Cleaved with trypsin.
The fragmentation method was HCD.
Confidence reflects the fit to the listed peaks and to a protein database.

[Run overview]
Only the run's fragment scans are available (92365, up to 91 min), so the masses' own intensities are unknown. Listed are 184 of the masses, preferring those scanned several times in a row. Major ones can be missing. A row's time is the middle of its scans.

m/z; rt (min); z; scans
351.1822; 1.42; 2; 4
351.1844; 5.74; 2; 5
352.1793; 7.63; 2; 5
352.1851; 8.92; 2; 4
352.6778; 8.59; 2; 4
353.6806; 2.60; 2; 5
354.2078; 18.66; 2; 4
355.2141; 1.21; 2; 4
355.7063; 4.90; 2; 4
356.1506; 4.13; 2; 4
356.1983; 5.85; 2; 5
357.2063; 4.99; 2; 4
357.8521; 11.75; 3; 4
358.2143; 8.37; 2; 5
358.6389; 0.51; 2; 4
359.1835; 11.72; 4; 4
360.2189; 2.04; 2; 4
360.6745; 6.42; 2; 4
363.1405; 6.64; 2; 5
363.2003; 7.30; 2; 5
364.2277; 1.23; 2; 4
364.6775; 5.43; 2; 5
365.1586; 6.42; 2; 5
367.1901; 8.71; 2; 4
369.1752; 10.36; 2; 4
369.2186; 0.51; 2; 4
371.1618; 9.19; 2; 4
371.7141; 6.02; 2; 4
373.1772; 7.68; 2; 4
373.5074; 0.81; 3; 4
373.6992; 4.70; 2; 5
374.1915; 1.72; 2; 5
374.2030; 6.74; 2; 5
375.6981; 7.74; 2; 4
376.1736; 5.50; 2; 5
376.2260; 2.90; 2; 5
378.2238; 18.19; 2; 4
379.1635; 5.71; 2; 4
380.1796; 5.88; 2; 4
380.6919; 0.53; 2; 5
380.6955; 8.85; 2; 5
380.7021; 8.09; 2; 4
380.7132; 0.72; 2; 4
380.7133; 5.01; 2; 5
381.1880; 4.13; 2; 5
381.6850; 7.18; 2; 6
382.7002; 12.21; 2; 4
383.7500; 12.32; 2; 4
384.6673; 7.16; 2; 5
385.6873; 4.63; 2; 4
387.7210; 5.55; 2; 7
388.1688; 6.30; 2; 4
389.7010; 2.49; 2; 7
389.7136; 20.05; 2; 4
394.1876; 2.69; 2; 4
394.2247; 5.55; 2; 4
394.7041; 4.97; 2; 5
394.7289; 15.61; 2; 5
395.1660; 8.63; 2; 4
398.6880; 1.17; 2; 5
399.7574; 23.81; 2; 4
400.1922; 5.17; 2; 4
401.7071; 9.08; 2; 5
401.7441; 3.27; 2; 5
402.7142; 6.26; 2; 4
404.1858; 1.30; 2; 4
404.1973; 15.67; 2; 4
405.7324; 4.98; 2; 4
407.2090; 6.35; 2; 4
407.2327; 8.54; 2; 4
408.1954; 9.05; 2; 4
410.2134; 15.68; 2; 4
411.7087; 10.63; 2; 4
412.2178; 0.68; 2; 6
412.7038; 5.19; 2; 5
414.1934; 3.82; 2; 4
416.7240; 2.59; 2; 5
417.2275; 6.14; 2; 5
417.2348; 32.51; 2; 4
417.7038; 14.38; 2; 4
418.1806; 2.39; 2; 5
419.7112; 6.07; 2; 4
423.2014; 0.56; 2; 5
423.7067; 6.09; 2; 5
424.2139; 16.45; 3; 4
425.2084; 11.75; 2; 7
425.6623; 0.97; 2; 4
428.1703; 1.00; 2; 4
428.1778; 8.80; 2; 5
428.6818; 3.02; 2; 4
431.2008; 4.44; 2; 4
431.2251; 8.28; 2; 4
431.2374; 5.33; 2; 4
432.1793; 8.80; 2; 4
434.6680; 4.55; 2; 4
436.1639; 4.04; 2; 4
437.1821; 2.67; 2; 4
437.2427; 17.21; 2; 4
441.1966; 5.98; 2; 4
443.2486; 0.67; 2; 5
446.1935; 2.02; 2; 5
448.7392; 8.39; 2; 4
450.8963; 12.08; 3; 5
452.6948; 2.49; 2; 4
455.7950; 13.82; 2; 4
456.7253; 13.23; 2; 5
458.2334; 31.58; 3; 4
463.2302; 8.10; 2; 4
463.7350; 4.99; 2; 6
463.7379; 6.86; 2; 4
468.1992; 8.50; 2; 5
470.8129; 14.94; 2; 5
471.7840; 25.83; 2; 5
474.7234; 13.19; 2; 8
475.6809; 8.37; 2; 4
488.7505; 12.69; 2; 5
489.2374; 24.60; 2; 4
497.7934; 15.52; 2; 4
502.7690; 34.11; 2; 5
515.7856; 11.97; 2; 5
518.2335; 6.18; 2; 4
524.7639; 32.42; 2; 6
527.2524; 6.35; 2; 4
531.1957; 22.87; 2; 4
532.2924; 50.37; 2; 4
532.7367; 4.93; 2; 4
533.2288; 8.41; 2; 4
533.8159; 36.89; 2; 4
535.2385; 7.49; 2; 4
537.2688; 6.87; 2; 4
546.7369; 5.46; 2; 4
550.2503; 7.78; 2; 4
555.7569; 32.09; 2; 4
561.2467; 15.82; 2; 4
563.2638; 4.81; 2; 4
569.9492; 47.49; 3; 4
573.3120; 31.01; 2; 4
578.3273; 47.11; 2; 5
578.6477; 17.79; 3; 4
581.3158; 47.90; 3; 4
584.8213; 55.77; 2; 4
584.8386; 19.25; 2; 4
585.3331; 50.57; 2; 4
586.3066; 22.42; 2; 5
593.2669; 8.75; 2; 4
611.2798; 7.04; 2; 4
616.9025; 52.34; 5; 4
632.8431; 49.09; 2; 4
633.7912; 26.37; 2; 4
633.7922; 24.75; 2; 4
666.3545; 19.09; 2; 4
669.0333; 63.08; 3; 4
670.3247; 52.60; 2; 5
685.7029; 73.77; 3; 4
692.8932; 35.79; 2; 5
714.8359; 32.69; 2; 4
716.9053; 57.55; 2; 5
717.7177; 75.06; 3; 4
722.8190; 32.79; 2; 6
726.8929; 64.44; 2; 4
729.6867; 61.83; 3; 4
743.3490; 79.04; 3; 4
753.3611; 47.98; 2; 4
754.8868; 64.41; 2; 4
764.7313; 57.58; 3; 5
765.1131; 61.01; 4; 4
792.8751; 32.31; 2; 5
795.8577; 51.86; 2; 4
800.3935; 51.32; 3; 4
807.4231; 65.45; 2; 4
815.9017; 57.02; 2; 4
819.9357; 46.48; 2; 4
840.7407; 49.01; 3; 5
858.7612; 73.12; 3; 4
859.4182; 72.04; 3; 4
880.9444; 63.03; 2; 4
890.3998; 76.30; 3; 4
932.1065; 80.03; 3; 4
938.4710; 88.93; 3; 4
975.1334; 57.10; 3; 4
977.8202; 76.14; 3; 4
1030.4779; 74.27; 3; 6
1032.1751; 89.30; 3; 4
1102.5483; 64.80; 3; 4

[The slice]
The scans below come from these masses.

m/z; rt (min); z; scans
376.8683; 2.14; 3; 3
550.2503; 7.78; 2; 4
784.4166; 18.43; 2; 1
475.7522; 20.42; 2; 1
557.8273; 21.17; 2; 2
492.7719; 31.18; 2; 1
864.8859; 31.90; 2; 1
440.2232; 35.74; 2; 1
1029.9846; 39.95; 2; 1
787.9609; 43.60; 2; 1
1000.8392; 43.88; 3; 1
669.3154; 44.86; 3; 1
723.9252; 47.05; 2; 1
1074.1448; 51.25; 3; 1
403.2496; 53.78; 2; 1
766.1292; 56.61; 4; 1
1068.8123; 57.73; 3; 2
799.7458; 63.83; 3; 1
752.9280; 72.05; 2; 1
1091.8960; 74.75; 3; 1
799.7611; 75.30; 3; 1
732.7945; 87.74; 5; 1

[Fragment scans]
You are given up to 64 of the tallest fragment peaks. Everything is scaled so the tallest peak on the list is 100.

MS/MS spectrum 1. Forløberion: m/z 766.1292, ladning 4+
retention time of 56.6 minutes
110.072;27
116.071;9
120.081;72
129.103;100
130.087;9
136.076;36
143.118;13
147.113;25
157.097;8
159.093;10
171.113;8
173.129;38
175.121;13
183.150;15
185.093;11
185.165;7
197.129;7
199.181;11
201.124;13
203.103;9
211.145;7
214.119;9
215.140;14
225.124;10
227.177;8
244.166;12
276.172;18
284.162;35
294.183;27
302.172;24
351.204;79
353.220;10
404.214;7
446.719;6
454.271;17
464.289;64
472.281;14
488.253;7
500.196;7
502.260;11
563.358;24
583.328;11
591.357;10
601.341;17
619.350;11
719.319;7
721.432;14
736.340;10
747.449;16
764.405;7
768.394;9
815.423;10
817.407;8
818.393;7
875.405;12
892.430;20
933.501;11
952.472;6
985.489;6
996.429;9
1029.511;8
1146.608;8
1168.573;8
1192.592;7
Fragment annotation: 110.072 H immonium; 116.071 y1; 120.081 F immonium; 244.166 y2; 446.719 b8(2+); 719.319 b6-17; 736.340 b6; 875.405 b8-17; 892.430 b8; 985.489 y19(2+)
Best hit: QQHEVNVGISNSFGFGGHNSVVAFSAFKP
Confidence: uncertain

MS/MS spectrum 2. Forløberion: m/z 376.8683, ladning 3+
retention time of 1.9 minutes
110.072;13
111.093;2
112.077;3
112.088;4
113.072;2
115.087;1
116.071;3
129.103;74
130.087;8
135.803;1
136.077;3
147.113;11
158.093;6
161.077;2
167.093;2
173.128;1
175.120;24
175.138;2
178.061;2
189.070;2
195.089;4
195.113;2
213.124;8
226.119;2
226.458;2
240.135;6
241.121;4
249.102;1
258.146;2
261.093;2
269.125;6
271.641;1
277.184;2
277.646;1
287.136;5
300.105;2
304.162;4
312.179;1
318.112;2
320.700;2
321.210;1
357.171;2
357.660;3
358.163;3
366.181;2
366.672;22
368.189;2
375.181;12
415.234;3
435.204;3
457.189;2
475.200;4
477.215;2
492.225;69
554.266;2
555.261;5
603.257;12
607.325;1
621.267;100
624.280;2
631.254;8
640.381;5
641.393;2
Fragment annotation: -
Best hit: unidentified

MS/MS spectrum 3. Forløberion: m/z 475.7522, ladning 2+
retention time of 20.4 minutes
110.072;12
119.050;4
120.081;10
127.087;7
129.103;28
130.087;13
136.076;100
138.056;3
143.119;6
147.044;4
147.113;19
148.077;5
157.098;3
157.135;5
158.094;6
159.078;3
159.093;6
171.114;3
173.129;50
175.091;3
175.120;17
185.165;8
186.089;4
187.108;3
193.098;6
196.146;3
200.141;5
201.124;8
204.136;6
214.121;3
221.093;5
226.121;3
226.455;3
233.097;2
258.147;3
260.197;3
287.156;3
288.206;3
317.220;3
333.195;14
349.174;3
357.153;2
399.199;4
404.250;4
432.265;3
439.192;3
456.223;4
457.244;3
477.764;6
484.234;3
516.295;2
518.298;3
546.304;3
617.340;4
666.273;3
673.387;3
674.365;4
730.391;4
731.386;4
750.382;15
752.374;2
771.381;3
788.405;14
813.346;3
Fragment annotation: 129.103 y1-18; 130.087 y1-17; 147.113 y1; 173.129 a2; 187.108 y2-17; 201.124 b2; 204.136 y2; 258.147 internal-SLG; 317.220 y3; 404.250 y4; 518.298 y5; 750.382 y7
Best hit: TVTMNSLGK
Confidence: secure

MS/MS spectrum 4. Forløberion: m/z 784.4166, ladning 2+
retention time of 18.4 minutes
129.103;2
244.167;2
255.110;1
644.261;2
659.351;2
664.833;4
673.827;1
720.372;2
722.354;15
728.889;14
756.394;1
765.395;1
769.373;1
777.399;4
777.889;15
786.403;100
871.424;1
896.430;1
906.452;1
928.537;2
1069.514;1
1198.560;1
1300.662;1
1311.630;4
Fragment annotation: 720.372 y12(2+); 906.452 y8; 1069.514 y9; 1198.560 y10; 1311.630 y11
Best hit: KKIEYSMQLNASR
Confidence: probable

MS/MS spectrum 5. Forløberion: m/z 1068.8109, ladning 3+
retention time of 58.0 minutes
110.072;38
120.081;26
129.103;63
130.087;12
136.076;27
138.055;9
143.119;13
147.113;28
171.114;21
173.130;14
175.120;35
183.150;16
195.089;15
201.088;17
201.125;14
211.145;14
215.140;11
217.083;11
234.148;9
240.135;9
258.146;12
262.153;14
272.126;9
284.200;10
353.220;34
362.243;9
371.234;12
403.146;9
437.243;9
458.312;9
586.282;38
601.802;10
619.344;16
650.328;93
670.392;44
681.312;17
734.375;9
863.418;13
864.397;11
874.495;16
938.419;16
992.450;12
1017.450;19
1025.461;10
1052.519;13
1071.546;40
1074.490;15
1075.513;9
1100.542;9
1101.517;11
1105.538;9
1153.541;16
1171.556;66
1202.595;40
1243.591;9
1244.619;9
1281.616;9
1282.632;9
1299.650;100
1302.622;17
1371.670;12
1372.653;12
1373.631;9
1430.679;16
Fragment annotation: -
Best hit: no peptide assigned

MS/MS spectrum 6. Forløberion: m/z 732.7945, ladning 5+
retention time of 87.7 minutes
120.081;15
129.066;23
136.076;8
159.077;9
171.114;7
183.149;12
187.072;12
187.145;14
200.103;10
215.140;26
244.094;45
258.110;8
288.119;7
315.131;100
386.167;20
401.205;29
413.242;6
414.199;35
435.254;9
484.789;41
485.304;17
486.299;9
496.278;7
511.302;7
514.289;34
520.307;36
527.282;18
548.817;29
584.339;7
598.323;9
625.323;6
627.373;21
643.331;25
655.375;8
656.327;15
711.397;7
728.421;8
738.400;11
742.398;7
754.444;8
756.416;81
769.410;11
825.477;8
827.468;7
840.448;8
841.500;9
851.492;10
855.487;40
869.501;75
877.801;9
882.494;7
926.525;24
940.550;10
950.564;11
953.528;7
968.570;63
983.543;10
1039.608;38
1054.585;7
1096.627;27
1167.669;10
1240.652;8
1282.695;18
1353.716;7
Fragment annotation: -
Best hit: unidentified

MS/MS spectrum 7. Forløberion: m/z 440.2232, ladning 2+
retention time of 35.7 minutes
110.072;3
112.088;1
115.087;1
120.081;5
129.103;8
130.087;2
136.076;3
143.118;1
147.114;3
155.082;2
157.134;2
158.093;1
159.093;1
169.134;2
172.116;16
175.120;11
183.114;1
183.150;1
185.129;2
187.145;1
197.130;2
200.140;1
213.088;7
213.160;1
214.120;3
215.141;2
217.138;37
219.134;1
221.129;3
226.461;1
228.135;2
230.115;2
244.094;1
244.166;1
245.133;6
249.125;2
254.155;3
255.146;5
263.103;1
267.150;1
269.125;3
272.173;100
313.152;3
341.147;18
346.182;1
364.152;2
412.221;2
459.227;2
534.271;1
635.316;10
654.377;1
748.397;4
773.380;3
Fragment annotation: 112.088 R-17 immonium; 120.081 F immonium; 158.093 y1-17; 175.120 y1; 187.145 internal-LT-28; 197.130 internal-LT-18; 213.088 internal-DP; 215.141 internal-LT; 217.138 a2; 221.129 internal-TF-28; 245.133 b2; 249.125 internal-TF; 255.146 y2-17; 263.103 internal-FD; 272.173 y2; 346.182 b3; 364.152 internal-TFD; 534.271 y4; 635.316 y5; 748.397 y6
Best hit: MLTFDPR
Confidence: secure

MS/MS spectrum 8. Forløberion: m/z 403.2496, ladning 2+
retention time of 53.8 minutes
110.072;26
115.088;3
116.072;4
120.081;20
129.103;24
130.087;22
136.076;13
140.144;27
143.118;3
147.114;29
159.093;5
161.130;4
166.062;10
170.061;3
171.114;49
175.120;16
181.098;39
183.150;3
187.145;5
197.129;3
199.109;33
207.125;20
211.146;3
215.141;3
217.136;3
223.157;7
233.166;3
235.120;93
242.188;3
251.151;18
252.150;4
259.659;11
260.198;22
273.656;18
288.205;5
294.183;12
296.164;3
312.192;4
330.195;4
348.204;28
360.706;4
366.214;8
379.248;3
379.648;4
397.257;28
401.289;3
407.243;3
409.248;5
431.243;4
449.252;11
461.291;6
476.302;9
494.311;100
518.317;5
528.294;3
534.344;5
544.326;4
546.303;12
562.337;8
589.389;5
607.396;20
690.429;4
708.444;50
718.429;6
Fragment annotation: 110.072 H immonium; 129.103 y1-18; 130.087 y1-17; 147.114 y1; 171.114 a2; 181.098 b2-18; 183.150 internal-LP-28; 187.145 internal-TL-28; 197.129 internal-TL-18; 199.109 b2; 207.125 internal-PH-28; 211.146 internal-LP; 215.141 internal-TL; 223.157 internal-HL-28; 235.120 internal-PH; 242.188 y2-18; 251.151 internal-HL; 260.198 y2; 273.656 b5(2+); 294.183 b3-18; 312.192 b3; 330.195 b6(2+); 348.204 internal-LPH; 379.248 y3-18; 397.257 y3; 409.248 b4; 449.252 internal-TLPH; 461.291 internal-LPHL; 476.302 y4-18; 494.311 y4; 528.294 b5-18; 546.303 b5; 607.396 y5; 690.429 y6-18; 708.444 y6
Best hit: PTLPHLK
Confidence: secure

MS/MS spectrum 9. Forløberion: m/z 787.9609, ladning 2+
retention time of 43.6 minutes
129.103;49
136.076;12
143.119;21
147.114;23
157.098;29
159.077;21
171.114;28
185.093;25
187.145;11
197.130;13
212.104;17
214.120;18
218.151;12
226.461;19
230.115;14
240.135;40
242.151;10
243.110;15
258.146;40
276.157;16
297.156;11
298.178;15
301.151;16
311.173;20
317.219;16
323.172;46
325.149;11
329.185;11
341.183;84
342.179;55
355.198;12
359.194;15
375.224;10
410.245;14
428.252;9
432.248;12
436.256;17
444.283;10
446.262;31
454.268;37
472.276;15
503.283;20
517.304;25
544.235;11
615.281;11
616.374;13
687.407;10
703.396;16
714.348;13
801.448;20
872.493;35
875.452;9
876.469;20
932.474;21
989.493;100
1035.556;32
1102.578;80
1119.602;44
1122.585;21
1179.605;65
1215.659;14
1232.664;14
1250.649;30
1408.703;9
Fragment annotation: -
Best hit: unassigned
Some peaks fit a peptide that may have been co-isolated: GVTTIIGGGDSVAAVEK (2+), giving 147.114 y1; 157.098 b2; 258.146 b3; 276.157 y2; 359.194 b4; 375.224 y3; 446.262 y4; 472.276 b5; 703.396 y7; 875.452 y9; 932.474 y10; 989.493 y11; 1102.578 y12; 1215.659 y13

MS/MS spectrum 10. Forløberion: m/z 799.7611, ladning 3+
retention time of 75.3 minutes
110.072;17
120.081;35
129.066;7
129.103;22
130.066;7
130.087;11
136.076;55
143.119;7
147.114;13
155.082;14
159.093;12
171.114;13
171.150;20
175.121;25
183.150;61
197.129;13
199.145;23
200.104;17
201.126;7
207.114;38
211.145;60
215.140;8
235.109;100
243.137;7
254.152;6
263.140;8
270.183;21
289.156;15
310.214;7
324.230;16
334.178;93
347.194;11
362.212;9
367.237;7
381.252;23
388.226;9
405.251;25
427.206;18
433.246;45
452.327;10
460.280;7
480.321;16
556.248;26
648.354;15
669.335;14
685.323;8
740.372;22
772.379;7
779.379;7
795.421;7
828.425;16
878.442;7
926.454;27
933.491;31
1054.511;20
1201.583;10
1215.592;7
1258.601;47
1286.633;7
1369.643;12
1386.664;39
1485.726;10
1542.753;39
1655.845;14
Fragment annotation: 110.072 H immonium; 120.081 F immonium; 136.076 Y immonium; 143.119 internal-AV-28; 159.093 W immonium; 171.114 internal-AV; 171.150 internal-VV-28; 175.121 y1; 183.150 internal-PI-28; 197.129 internal-VP; 199.145 internal-VV; 207.114 a2; 211.145 internal-PI; 215.140 internal-IE-28; 235.109 b2; 243.137 internal-IE; 270.183 internal-AVV; 310.214 internal-VPI; 324.230 internal-PII; 334.178 b3; 381.252 internal-PIIG; 405.251 a4; 427.206 y3; 433.246 b4; 480.321 internal-PIIGV; 556.248 y4; 669.335 y5; 685.323 y11-17(2+); 740.372 y6; 828.425 y14(2+); 926.454 y7; 933.491 y16(2+); 1054.511 y8; 1201.583 y9; 1258.601 y10; 1369.643 y11-17; 1386.664 y11; 1485.726 y12; 1542.753 y13; 1655.845 y14
Best hit: YAVVVPIIGVQGFQWAIEHDR
Confidence: secure

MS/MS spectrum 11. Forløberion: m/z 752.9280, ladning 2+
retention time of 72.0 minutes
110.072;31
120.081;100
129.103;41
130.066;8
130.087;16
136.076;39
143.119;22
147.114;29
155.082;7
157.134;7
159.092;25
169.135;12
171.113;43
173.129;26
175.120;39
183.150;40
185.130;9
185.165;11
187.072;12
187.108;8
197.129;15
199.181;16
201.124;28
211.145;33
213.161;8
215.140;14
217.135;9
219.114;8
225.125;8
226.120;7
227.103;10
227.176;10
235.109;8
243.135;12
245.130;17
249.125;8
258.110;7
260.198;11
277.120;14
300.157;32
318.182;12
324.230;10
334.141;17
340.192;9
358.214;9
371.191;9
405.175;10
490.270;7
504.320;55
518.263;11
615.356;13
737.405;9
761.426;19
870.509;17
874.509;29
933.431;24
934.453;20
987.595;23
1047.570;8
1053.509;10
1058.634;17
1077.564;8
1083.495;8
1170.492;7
Fragment annotation: 120.081 F immonium; 129.103 y1-18; 130.087 y1-17; 143.119 a2; 147.114 y1; 171.113 b2; 260.198 y2; 300.157 b3; 334.141 internal-GEF; 358.214 internal-PFI; 490.270 a5; 504.320 y4; 518.263 b5; 615.356 y5-17; 761.426 y6; 874.509 y7; 987.595 y8; 1058.634 y9
Best hit: LGEFALLEQPFIK
Confidence: probable

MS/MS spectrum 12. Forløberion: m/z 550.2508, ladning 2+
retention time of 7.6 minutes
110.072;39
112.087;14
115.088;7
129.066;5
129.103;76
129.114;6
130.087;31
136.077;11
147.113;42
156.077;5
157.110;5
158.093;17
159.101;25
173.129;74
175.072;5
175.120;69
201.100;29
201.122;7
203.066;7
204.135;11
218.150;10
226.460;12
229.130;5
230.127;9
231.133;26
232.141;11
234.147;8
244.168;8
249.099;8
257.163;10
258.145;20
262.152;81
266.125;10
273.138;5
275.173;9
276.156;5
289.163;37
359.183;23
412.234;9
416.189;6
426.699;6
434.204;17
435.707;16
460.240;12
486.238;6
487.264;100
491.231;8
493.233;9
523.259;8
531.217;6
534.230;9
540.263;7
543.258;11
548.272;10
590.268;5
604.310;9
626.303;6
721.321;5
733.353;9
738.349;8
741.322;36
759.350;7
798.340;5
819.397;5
Fragment annotation: -
Best hit: no reliable match

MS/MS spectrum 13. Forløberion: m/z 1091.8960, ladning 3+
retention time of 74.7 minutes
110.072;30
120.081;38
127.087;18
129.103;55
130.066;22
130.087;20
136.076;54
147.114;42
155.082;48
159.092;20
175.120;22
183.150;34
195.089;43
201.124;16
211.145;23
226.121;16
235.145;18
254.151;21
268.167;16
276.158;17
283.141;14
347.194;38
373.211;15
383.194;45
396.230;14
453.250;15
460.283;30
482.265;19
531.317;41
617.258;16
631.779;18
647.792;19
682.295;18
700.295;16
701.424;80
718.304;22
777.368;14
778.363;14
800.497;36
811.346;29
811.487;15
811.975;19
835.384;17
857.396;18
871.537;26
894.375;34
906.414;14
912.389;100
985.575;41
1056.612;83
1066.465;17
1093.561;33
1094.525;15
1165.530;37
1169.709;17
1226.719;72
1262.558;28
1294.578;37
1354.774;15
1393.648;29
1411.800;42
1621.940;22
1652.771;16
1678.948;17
Fragment annotation: 110.072 H immonium; 120.081 F immonium; 127.087 internal-PG-28; 129.103 y1-18; 130.066 y2-17(2+); 130.087 y1-17; 147.114 y1; 155.082 internal-PG; 183.150 internal-PL-28; 195.089 b2; 201.124 internal-VT; 211.145 internal-PL; 254.151 internal-PGV; 268.167 internal-GPL; 276.158 y2; 347.194 y3; 383.194 internal-PGVE; 396.230 internal-PLGQ; 453.250 internal-PLGQG; 460.283 y4; 482.265 internal-PGVEV; 531.317 y5; 617.258 internal-PENFE; 647.792 b12(2+); 682.295 b6; 701.424 y7; 800.497 y8; 811.346 b7; 871.537 y9; 894.375 b8-18; 912.389 b8; 985.575 y10; 1056.612 y11; 1066.465 b10; 1165.530 b11; 1169.709 y12; 1226.719 y13; 1294.578 b12; 1354.774 y14; 1393.648 b13; 1411.800 y15; 1621.940 y17; 1652.771 b16; 1678.948 y18
Best hit: GHPENFETPGVEVTTGPLGQGIANAVGLALAEK
Confidence: secure

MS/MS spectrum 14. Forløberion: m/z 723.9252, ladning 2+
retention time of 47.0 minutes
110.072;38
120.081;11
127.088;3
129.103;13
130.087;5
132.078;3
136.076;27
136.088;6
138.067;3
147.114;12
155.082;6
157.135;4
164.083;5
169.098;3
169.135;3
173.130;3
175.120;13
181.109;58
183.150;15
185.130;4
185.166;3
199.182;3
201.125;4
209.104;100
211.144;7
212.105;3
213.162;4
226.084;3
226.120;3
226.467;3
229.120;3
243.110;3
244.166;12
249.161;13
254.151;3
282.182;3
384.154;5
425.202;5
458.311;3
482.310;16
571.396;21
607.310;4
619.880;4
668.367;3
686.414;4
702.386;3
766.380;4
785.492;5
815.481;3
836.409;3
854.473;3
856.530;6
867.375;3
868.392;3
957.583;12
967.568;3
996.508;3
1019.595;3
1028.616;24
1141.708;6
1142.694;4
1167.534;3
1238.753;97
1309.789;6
Fragment annotation: 110.072 H immonium; 157.135 internal-IA-28; 169.098 internal-AP; 175.120 y1; 181.109 a2; 183.150 internal-PI-28; 185.130 internal-IA; 201.125 internal-DI-28; 209.104 b2; 211.144 internal-PI; 229.120 internal-DI; 282.182 internal-API; 458.311 y4; 571.396 y5; 619.880 y12(2+); 785.492 y7; 856.530 y8; 957.583 y9; 1028.616 y10; 1141.708 y11; 1238.753 y12; 1309.789 y13
Best hit: HAPIATAVDIGILR
Confidence: secure

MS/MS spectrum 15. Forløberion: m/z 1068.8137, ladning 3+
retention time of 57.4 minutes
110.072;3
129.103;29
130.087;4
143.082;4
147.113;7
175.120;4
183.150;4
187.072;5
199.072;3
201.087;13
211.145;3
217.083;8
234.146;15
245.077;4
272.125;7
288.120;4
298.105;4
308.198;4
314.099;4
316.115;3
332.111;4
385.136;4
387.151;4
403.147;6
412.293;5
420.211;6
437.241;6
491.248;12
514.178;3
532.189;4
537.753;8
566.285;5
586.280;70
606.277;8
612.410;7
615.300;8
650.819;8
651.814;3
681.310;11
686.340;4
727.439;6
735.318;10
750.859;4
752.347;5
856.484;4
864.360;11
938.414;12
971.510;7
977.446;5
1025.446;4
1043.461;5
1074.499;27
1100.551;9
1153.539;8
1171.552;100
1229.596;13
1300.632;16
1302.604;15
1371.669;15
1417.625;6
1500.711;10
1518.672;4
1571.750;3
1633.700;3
Fragment annotation: 129.103 y1-18; 130.087 y1-17; 143.082 internal-AA; 147.113 y1; 183.150 internal-PL-28; 187.072 internal-AD; 199.072 internal-DT-18; 201.087 internal-EA; 211.145 internal-PL; 217.083 internal-DT; 234.146 y2; 245.077 internal-DE; 272.125 internal-EAA; 288.120 internal-ADT; 298.105 internal-EAD-18; 308.198 internal-PPL; 314.099 internal-DTD-18; 316.115 internal-EAD; 332.111 internal-DTD; 387.151 internal-AEAD; 403.147 internal-ADTD; 412.293 b4; 420.211 y4; 437.241 internal-PPLE; 491.248 y5; 537.753 y10(2+); 566.285 internal-PPLEE; 586.280 y11(2+); 606.277 y6; 612.410 b6; 615.300 b11(2+); 650.819 b12(2+); 681.310 internal-PPLEED; 686.340 b13(2+); 727.439 b7; 735.318 y7; 750.859 b14(2+); 856.484 b8; 864.360 y8; 971.510 b9; 977.446 y9; 1074.499 y10; 1100.551 b10; 1153.539 y11-18; 1171.552 y11; 1229.596 b11; 1300.632 b12; 1302.604 y12; 1371.669 b13; 1417.625 y13; 1500.711 b14; 1518.672 y14; 1571.750 b15; 1633.700 y15
Best hit: KLGLSIDEDEEAAEADTDMPPLEEDAGESK
Confidence: secure

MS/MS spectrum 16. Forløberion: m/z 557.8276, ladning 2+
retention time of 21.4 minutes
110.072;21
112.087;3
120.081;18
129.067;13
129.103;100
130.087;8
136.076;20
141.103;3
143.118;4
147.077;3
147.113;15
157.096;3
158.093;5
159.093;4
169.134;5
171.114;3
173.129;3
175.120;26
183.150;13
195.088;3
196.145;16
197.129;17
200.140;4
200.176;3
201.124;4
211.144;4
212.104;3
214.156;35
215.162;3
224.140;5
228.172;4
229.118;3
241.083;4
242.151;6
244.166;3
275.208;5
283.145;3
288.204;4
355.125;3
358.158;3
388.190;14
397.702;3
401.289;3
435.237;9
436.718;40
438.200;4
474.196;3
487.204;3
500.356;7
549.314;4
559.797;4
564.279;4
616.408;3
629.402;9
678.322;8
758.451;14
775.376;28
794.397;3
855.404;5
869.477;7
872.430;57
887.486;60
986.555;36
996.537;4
Fragment annotation: 112.087 R-17 immonium; 158.093 y1-17; 175.120 y1; 200.176 a2; 211.144 b2-17; 228.172 b2; 288.204 y2; 401.289 y3; 435.237 y7-18(2+); 487.204 internal-VEEE; 500.356 y4; 549.314 prec-17(2+); 629.402 y5; 869.477 y7-18; 887.486 y7; 986.555 y8
Best hit: KVEEEVILR
Confidence: secure

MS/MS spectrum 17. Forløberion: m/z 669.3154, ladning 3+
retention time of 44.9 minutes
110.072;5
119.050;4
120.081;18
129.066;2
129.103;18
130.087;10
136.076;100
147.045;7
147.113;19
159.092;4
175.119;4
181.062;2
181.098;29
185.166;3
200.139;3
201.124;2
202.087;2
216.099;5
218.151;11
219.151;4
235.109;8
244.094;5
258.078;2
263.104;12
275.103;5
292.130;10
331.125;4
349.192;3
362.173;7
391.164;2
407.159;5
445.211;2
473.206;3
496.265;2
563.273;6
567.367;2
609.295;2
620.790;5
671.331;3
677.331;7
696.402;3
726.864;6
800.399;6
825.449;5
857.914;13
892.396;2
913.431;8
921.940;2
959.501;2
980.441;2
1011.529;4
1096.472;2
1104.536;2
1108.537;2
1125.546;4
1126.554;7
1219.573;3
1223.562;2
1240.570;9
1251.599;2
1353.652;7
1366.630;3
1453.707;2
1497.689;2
Fragment annotation: 120.081 F immonium; 129.103 y1-18; 130.087 y1-17; 136.076 Y immonium; 147.113 y1; 200.139 y2-18; 201.124 y2-17; 216.099 internal-QD-28; 218.151 y2; 235.109 internal-DF-28; 244.094 internal-QD; 263.104 internal-DF; 275.103 b2-17; 292.130 b2; 349.192 y3; 362.173 internal-DFV; 391.164 internal-QDF; 407.159 b3; 496.265 y4; 563.273 y9(2+); 620.790 y10(2+); 677.331 y11(2+); 726.864 y12(2+); 800.399 y13(2+); 857.914 y14(2+); 913.431 y15-17(2+); 921.940 y15(2+); 1125.546 y9; 1240.570 y10; 1353.652 y11
Best hit: YQDFVIDSEREQFMAK
Confidence: favoured

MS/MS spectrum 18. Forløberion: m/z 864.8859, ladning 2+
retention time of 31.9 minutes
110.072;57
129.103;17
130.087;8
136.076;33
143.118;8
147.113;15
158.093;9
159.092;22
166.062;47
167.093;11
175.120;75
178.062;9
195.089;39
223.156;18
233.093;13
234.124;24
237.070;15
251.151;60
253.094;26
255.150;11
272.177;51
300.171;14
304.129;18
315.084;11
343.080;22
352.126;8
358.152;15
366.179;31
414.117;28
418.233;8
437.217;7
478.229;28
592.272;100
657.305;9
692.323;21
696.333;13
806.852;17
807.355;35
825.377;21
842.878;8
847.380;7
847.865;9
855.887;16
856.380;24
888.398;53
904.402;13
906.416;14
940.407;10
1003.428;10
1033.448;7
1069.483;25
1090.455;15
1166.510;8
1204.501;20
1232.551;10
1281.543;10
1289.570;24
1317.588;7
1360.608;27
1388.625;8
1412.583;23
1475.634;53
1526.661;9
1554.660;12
Fragment annotation: 136.076 Y immonium; 158.093 y1-17; 159.092 W immonium; 175.120 y1; 272.177 a2; 300.171 b2; 592.272 y9(2+); 696.333 y5; 825.377 y6; 855.887 prec-18(2+); 856.380 prec-17(2+); 904.402 b7; 940.407 y7; 1033.448 b8; 1166.510 y9-17; 1281.543 y10-17; 1412.583 y11-17; 1526.661 a12; 1554.660 b12
Best hit: WIMDSRDEYTQER
Confidence: secure
Likely interfering peptide: IHDAGYYVDVDTSDR (2+), giving 251.151 b2; 366.179 b3; 437.217 b4; 478.229 y4; 657.305 b6; 692.323 y6; 807.355 y7; 906.416 y8; 1069.483 y9; 1232.551 y10; 1289.570 y11; 1360.608 y12; 1475.634 y13

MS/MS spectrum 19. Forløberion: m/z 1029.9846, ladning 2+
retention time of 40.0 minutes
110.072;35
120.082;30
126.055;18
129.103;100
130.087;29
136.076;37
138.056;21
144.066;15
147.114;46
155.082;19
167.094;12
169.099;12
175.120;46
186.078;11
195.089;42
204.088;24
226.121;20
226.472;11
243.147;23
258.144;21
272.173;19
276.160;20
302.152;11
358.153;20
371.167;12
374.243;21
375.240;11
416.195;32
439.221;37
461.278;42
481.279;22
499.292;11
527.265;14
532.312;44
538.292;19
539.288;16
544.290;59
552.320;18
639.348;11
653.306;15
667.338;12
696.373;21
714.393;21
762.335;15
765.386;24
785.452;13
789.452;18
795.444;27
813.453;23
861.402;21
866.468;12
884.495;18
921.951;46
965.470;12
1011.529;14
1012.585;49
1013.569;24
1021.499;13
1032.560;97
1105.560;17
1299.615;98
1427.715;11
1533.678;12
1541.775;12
Fragment annotation: 120.082 F immonium; 129.103 y1-18; 130.087 y1-17; 136.076 Y immonium; 147.114 y1; 258.144 y2-18; 276.160 y2; 302.152 internal-PGF; 416.195 internal-PGFN; 439.221 y3; 538.292 y4; 544.290 internal-PGFNK; 667.338 y5; 921.951 y16(2+); 1021.499 prec-17(2+); 1299.615 y11; 1427.715 y12; 1541.775 y13
Best hit: DTPGFNKPAFTSEEVYEK
Confidence: secure

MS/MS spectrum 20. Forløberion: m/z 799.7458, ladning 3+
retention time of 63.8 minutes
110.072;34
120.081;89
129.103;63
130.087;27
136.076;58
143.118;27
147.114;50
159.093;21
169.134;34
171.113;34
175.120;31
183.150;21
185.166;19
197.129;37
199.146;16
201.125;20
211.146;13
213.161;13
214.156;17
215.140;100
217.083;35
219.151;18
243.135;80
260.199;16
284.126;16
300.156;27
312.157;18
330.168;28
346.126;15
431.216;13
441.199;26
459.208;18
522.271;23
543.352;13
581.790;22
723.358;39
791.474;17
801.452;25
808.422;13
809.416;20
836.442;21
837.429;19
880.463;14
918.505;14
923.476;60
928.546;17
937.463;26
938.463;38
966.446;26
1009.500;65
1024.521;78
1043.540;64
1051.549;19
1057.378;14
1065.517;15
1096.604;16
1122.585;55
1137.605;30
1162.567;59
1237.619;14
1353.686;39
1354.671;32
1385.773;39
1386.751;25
Fragment annotation: 110.072 H immonium; 120.081 F immonium; 129.103 y1-18; 130.087 y1-17; 147.114 y1; 185.166 a2; 213.161 b2; 300.156 internal-DAL; 441.199 internal-PVED; 581.790 y10(2+); 880.463 b9; 966.446 y8; 1009.500 b10; 1065.517 y9; 1122.585 b11; 1162.567 y10
Best hit: VLTVHGSADEIIPVEDALEFDK
Confidence: probable

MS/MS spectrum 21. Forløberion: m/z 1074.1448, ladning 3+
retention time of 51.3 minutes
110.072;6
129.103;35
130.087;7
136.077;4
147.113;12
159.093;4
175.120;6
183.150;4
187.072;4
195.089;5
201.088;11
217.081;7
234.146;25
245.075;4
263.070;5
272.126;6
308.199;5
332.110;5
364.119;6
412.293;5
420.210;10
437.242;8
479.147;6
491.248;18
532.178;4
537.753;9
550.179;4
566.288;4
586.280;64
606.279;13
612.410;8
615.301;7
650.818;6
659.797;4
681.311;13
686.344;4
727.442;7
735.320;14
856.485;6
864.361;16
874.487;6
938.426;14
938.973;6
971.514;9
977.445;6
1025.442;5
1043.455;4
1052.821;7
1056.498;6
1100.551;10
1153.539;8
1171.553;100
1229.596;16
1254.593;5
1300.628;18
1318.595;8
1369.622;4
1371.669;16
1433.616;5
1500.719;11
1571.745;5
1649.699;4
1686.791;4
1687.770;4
Compared with scan 15, the neutral mass is about 15.99 Da heavier. Recurring here: scan 15's y5, y6, y7, y8, y9, y10(2+), y11 and y11(2+). Shifted by that mass: that scan's y12 to 1318.595, y13 to 1433.616, y15 to 1649.699.
Fragment annotation: 129.103 y1-18; 130.087 y1-17; 147.113 y1; 187.072 internal-AD; 201.088 internal-EA; 217.081 internal-DT; 234.146 y2; 263.070 internal-DM(ox); 272.126 internal-EAA; 308.199 internal-PPL; 332.110 internal-DTD; 364.119 internal-TDM(ox); 412.293 b4; 420.210 y4; 437.242 internal-PPLE; 479.147 internal-DTDM(ox); 491.248 y5; 537.753 y10(2+); 566.288 internal-PPLEE; 586.280 y11(2+); 606.279 y6; 612.410 b6; 615.301 b11(2+); 650.818 b12(2+); 659.797 y12(2+); 681.311 internal-PPLEED; 686.344 b13(2+); 727.442 b7; 735.320 y7; 856.485 b8; 864.361 y8; 971.514 b9; 977.445 y9; 1025.442 b19(2+); 1052.821 prec-64(3+); 1056.498 y10-18; 1100.551 b10; 1153.539 y11-18; 1171.553 y11; 1229.596 b11; 1254.593 y12-64; 1300.628 b12; 1318.595 y12; 1369.622 y13-64; 1371.669 b13; 1433.616 y13; 1500.719 b14; 1571.745 b15; 1649.699 y15; 1686.791 b16
Best hit: KLGLSIDEDEEAAEADTDM(ox)PPLEEDAGESK
Confidence: secure

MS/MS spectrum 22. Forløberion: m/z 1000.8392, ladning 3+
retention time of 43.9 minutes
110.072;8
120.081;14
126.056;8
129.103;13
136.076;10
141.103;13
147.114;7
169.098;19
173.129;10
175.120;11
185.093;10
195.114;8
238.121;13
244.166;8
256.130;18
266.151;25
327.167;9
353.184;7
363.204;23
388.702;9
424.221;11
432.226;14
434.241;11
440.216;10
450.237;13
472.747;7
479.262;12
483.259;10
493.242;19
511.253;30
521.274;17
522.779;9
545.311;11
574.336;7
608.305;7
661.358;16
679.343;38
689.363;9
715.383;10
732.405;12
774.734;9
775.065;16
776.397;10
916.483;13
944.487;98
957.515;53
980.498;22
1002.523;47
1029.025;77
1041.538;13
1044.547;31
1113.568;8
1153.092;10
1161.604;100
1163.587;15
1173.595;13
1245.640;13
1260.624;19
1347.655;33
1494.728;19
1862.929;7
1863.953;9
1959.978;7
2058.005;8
Fragment annotation: 120.081 F immonium; 129.103 y1-18; 141.103 a2; 147.114 y1; 169.098 b2; 185.093 internal-PS; 195.114 internal-PP; 238.121 b3-18; 244.166 y2; 256.130 b3; 266.151 internal-PAP; 327.167 internal-SAPA; 353.184 b4; 363.204 internal-PAPP; 424.221 internal-PSAPA; 434.241 internal-PAPPA; 440.216 b5; 450.237 internal-PPPAS; 479.262 y9(2+); 483.259 a6; 493.242 b6-18; 511.253 b6; 521.274 internal-PSAPAP; 522.779 y10(2+); 574.336 y5; 608.305 b7; 679.343 b8; 715.383 y7-17; 732.405 y7; 776.397 b9; 944.487 b11; 957.515 y9; 980.498 y19(2+); 1029.025 y20(2+); 1041.538 b12; 1044.547 y10; 1153.092 y23-17(2+); 1161.604 y23(2+); 1173.595 y11; 1245.640 y25(2+); 1260.624 y12; 1347.655 y13; 1494.728 y14; 1862.929 y18; 1959.978 y19
Best hit: APSPSAPAPPAPPPASLFSSESPQASSSRPK
Confidence: probable
Alternative assignments: PASPSAPAPPAPPPASLFSSESPQASSSRPK (outside chance)
The peaks leave doubt about the order of one residue pair.

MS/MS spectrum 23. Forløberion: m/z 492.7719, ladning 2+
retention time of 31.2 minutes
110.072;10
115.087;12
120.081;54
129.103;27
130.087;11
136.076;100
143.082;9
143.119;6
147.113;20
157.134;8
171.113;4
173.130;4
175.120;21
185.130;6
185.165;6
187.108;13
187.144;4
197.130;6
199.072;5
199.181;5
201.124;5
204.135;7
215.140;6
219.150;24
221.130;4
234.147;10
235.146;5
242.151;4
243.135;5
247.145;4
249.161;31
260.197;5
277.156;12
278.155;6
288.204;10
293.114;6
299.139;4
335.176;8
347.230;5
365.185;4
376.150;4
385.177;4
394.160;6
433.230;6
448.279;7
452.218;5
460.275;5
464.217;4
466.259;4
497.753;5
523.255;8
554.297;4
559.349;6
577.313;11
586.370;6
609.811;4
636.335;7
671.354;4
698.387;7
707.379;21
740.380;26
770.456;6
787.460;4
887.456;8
Fragment annotation: 129.103 y1-18; 130.087 y1-17; 136.076 Y immonium; 147.113 y1; 249.161 a2; 277.156 b2; 278.155 y2; 365.185 y3; 452.218 y4; 523.255 y5; 636.335 y6; 707.379 y7
Best hit: YLALASSMK via the M+1 peak
Confidence: probable

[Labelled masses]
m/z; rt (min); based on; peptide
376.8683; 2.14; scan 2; no label
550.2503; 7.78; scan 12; no label
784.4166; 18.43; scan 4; KKIEYSMQLNASR
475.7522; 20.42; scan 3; TVTMNSLGK
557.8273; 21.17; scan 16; KVEEEVILR
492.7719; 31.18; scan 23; YLALASSMK via the M+1 peak
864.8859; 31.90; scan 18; WIMDSRDEYTQER
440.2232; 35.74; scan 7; MLTFDPR
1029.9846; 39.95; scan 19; DTPGFNKPAFTSEEVYEK
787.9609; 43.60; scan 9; no label
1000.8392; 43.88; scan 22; APSPSAPAPPAPPPASLFSSESPQASSSRPK
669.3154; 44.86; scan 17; YQDFVIDSEREQFMAK (uncertain)
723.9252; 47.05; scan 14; HAPIATAVDIGILR
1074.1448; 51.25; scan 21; KLGLSIDEDEEAAEADTDM(ox)PPLEEDAGESK
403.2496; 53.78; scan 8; PTLPHLK
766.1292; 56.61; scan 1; QQHEVNVGISNSFGFGGHNSVVAFSAFKP (uncertain)
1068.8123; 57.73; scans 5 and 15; KLGLSIDEDEEAAEADTDMPPLEEDAGESK
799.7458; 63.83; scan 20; VLTVHGSADEIIPVEDALEFDK
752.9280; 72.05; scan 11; LGEFALLEQPFIK
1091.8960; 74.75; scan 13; GHPENFETPGVEVTTGPLGQGIANAVGLALAEK
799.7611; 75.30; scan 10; YAVVVPIIGVQGFQWAIEHDR
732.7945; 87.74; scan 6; no label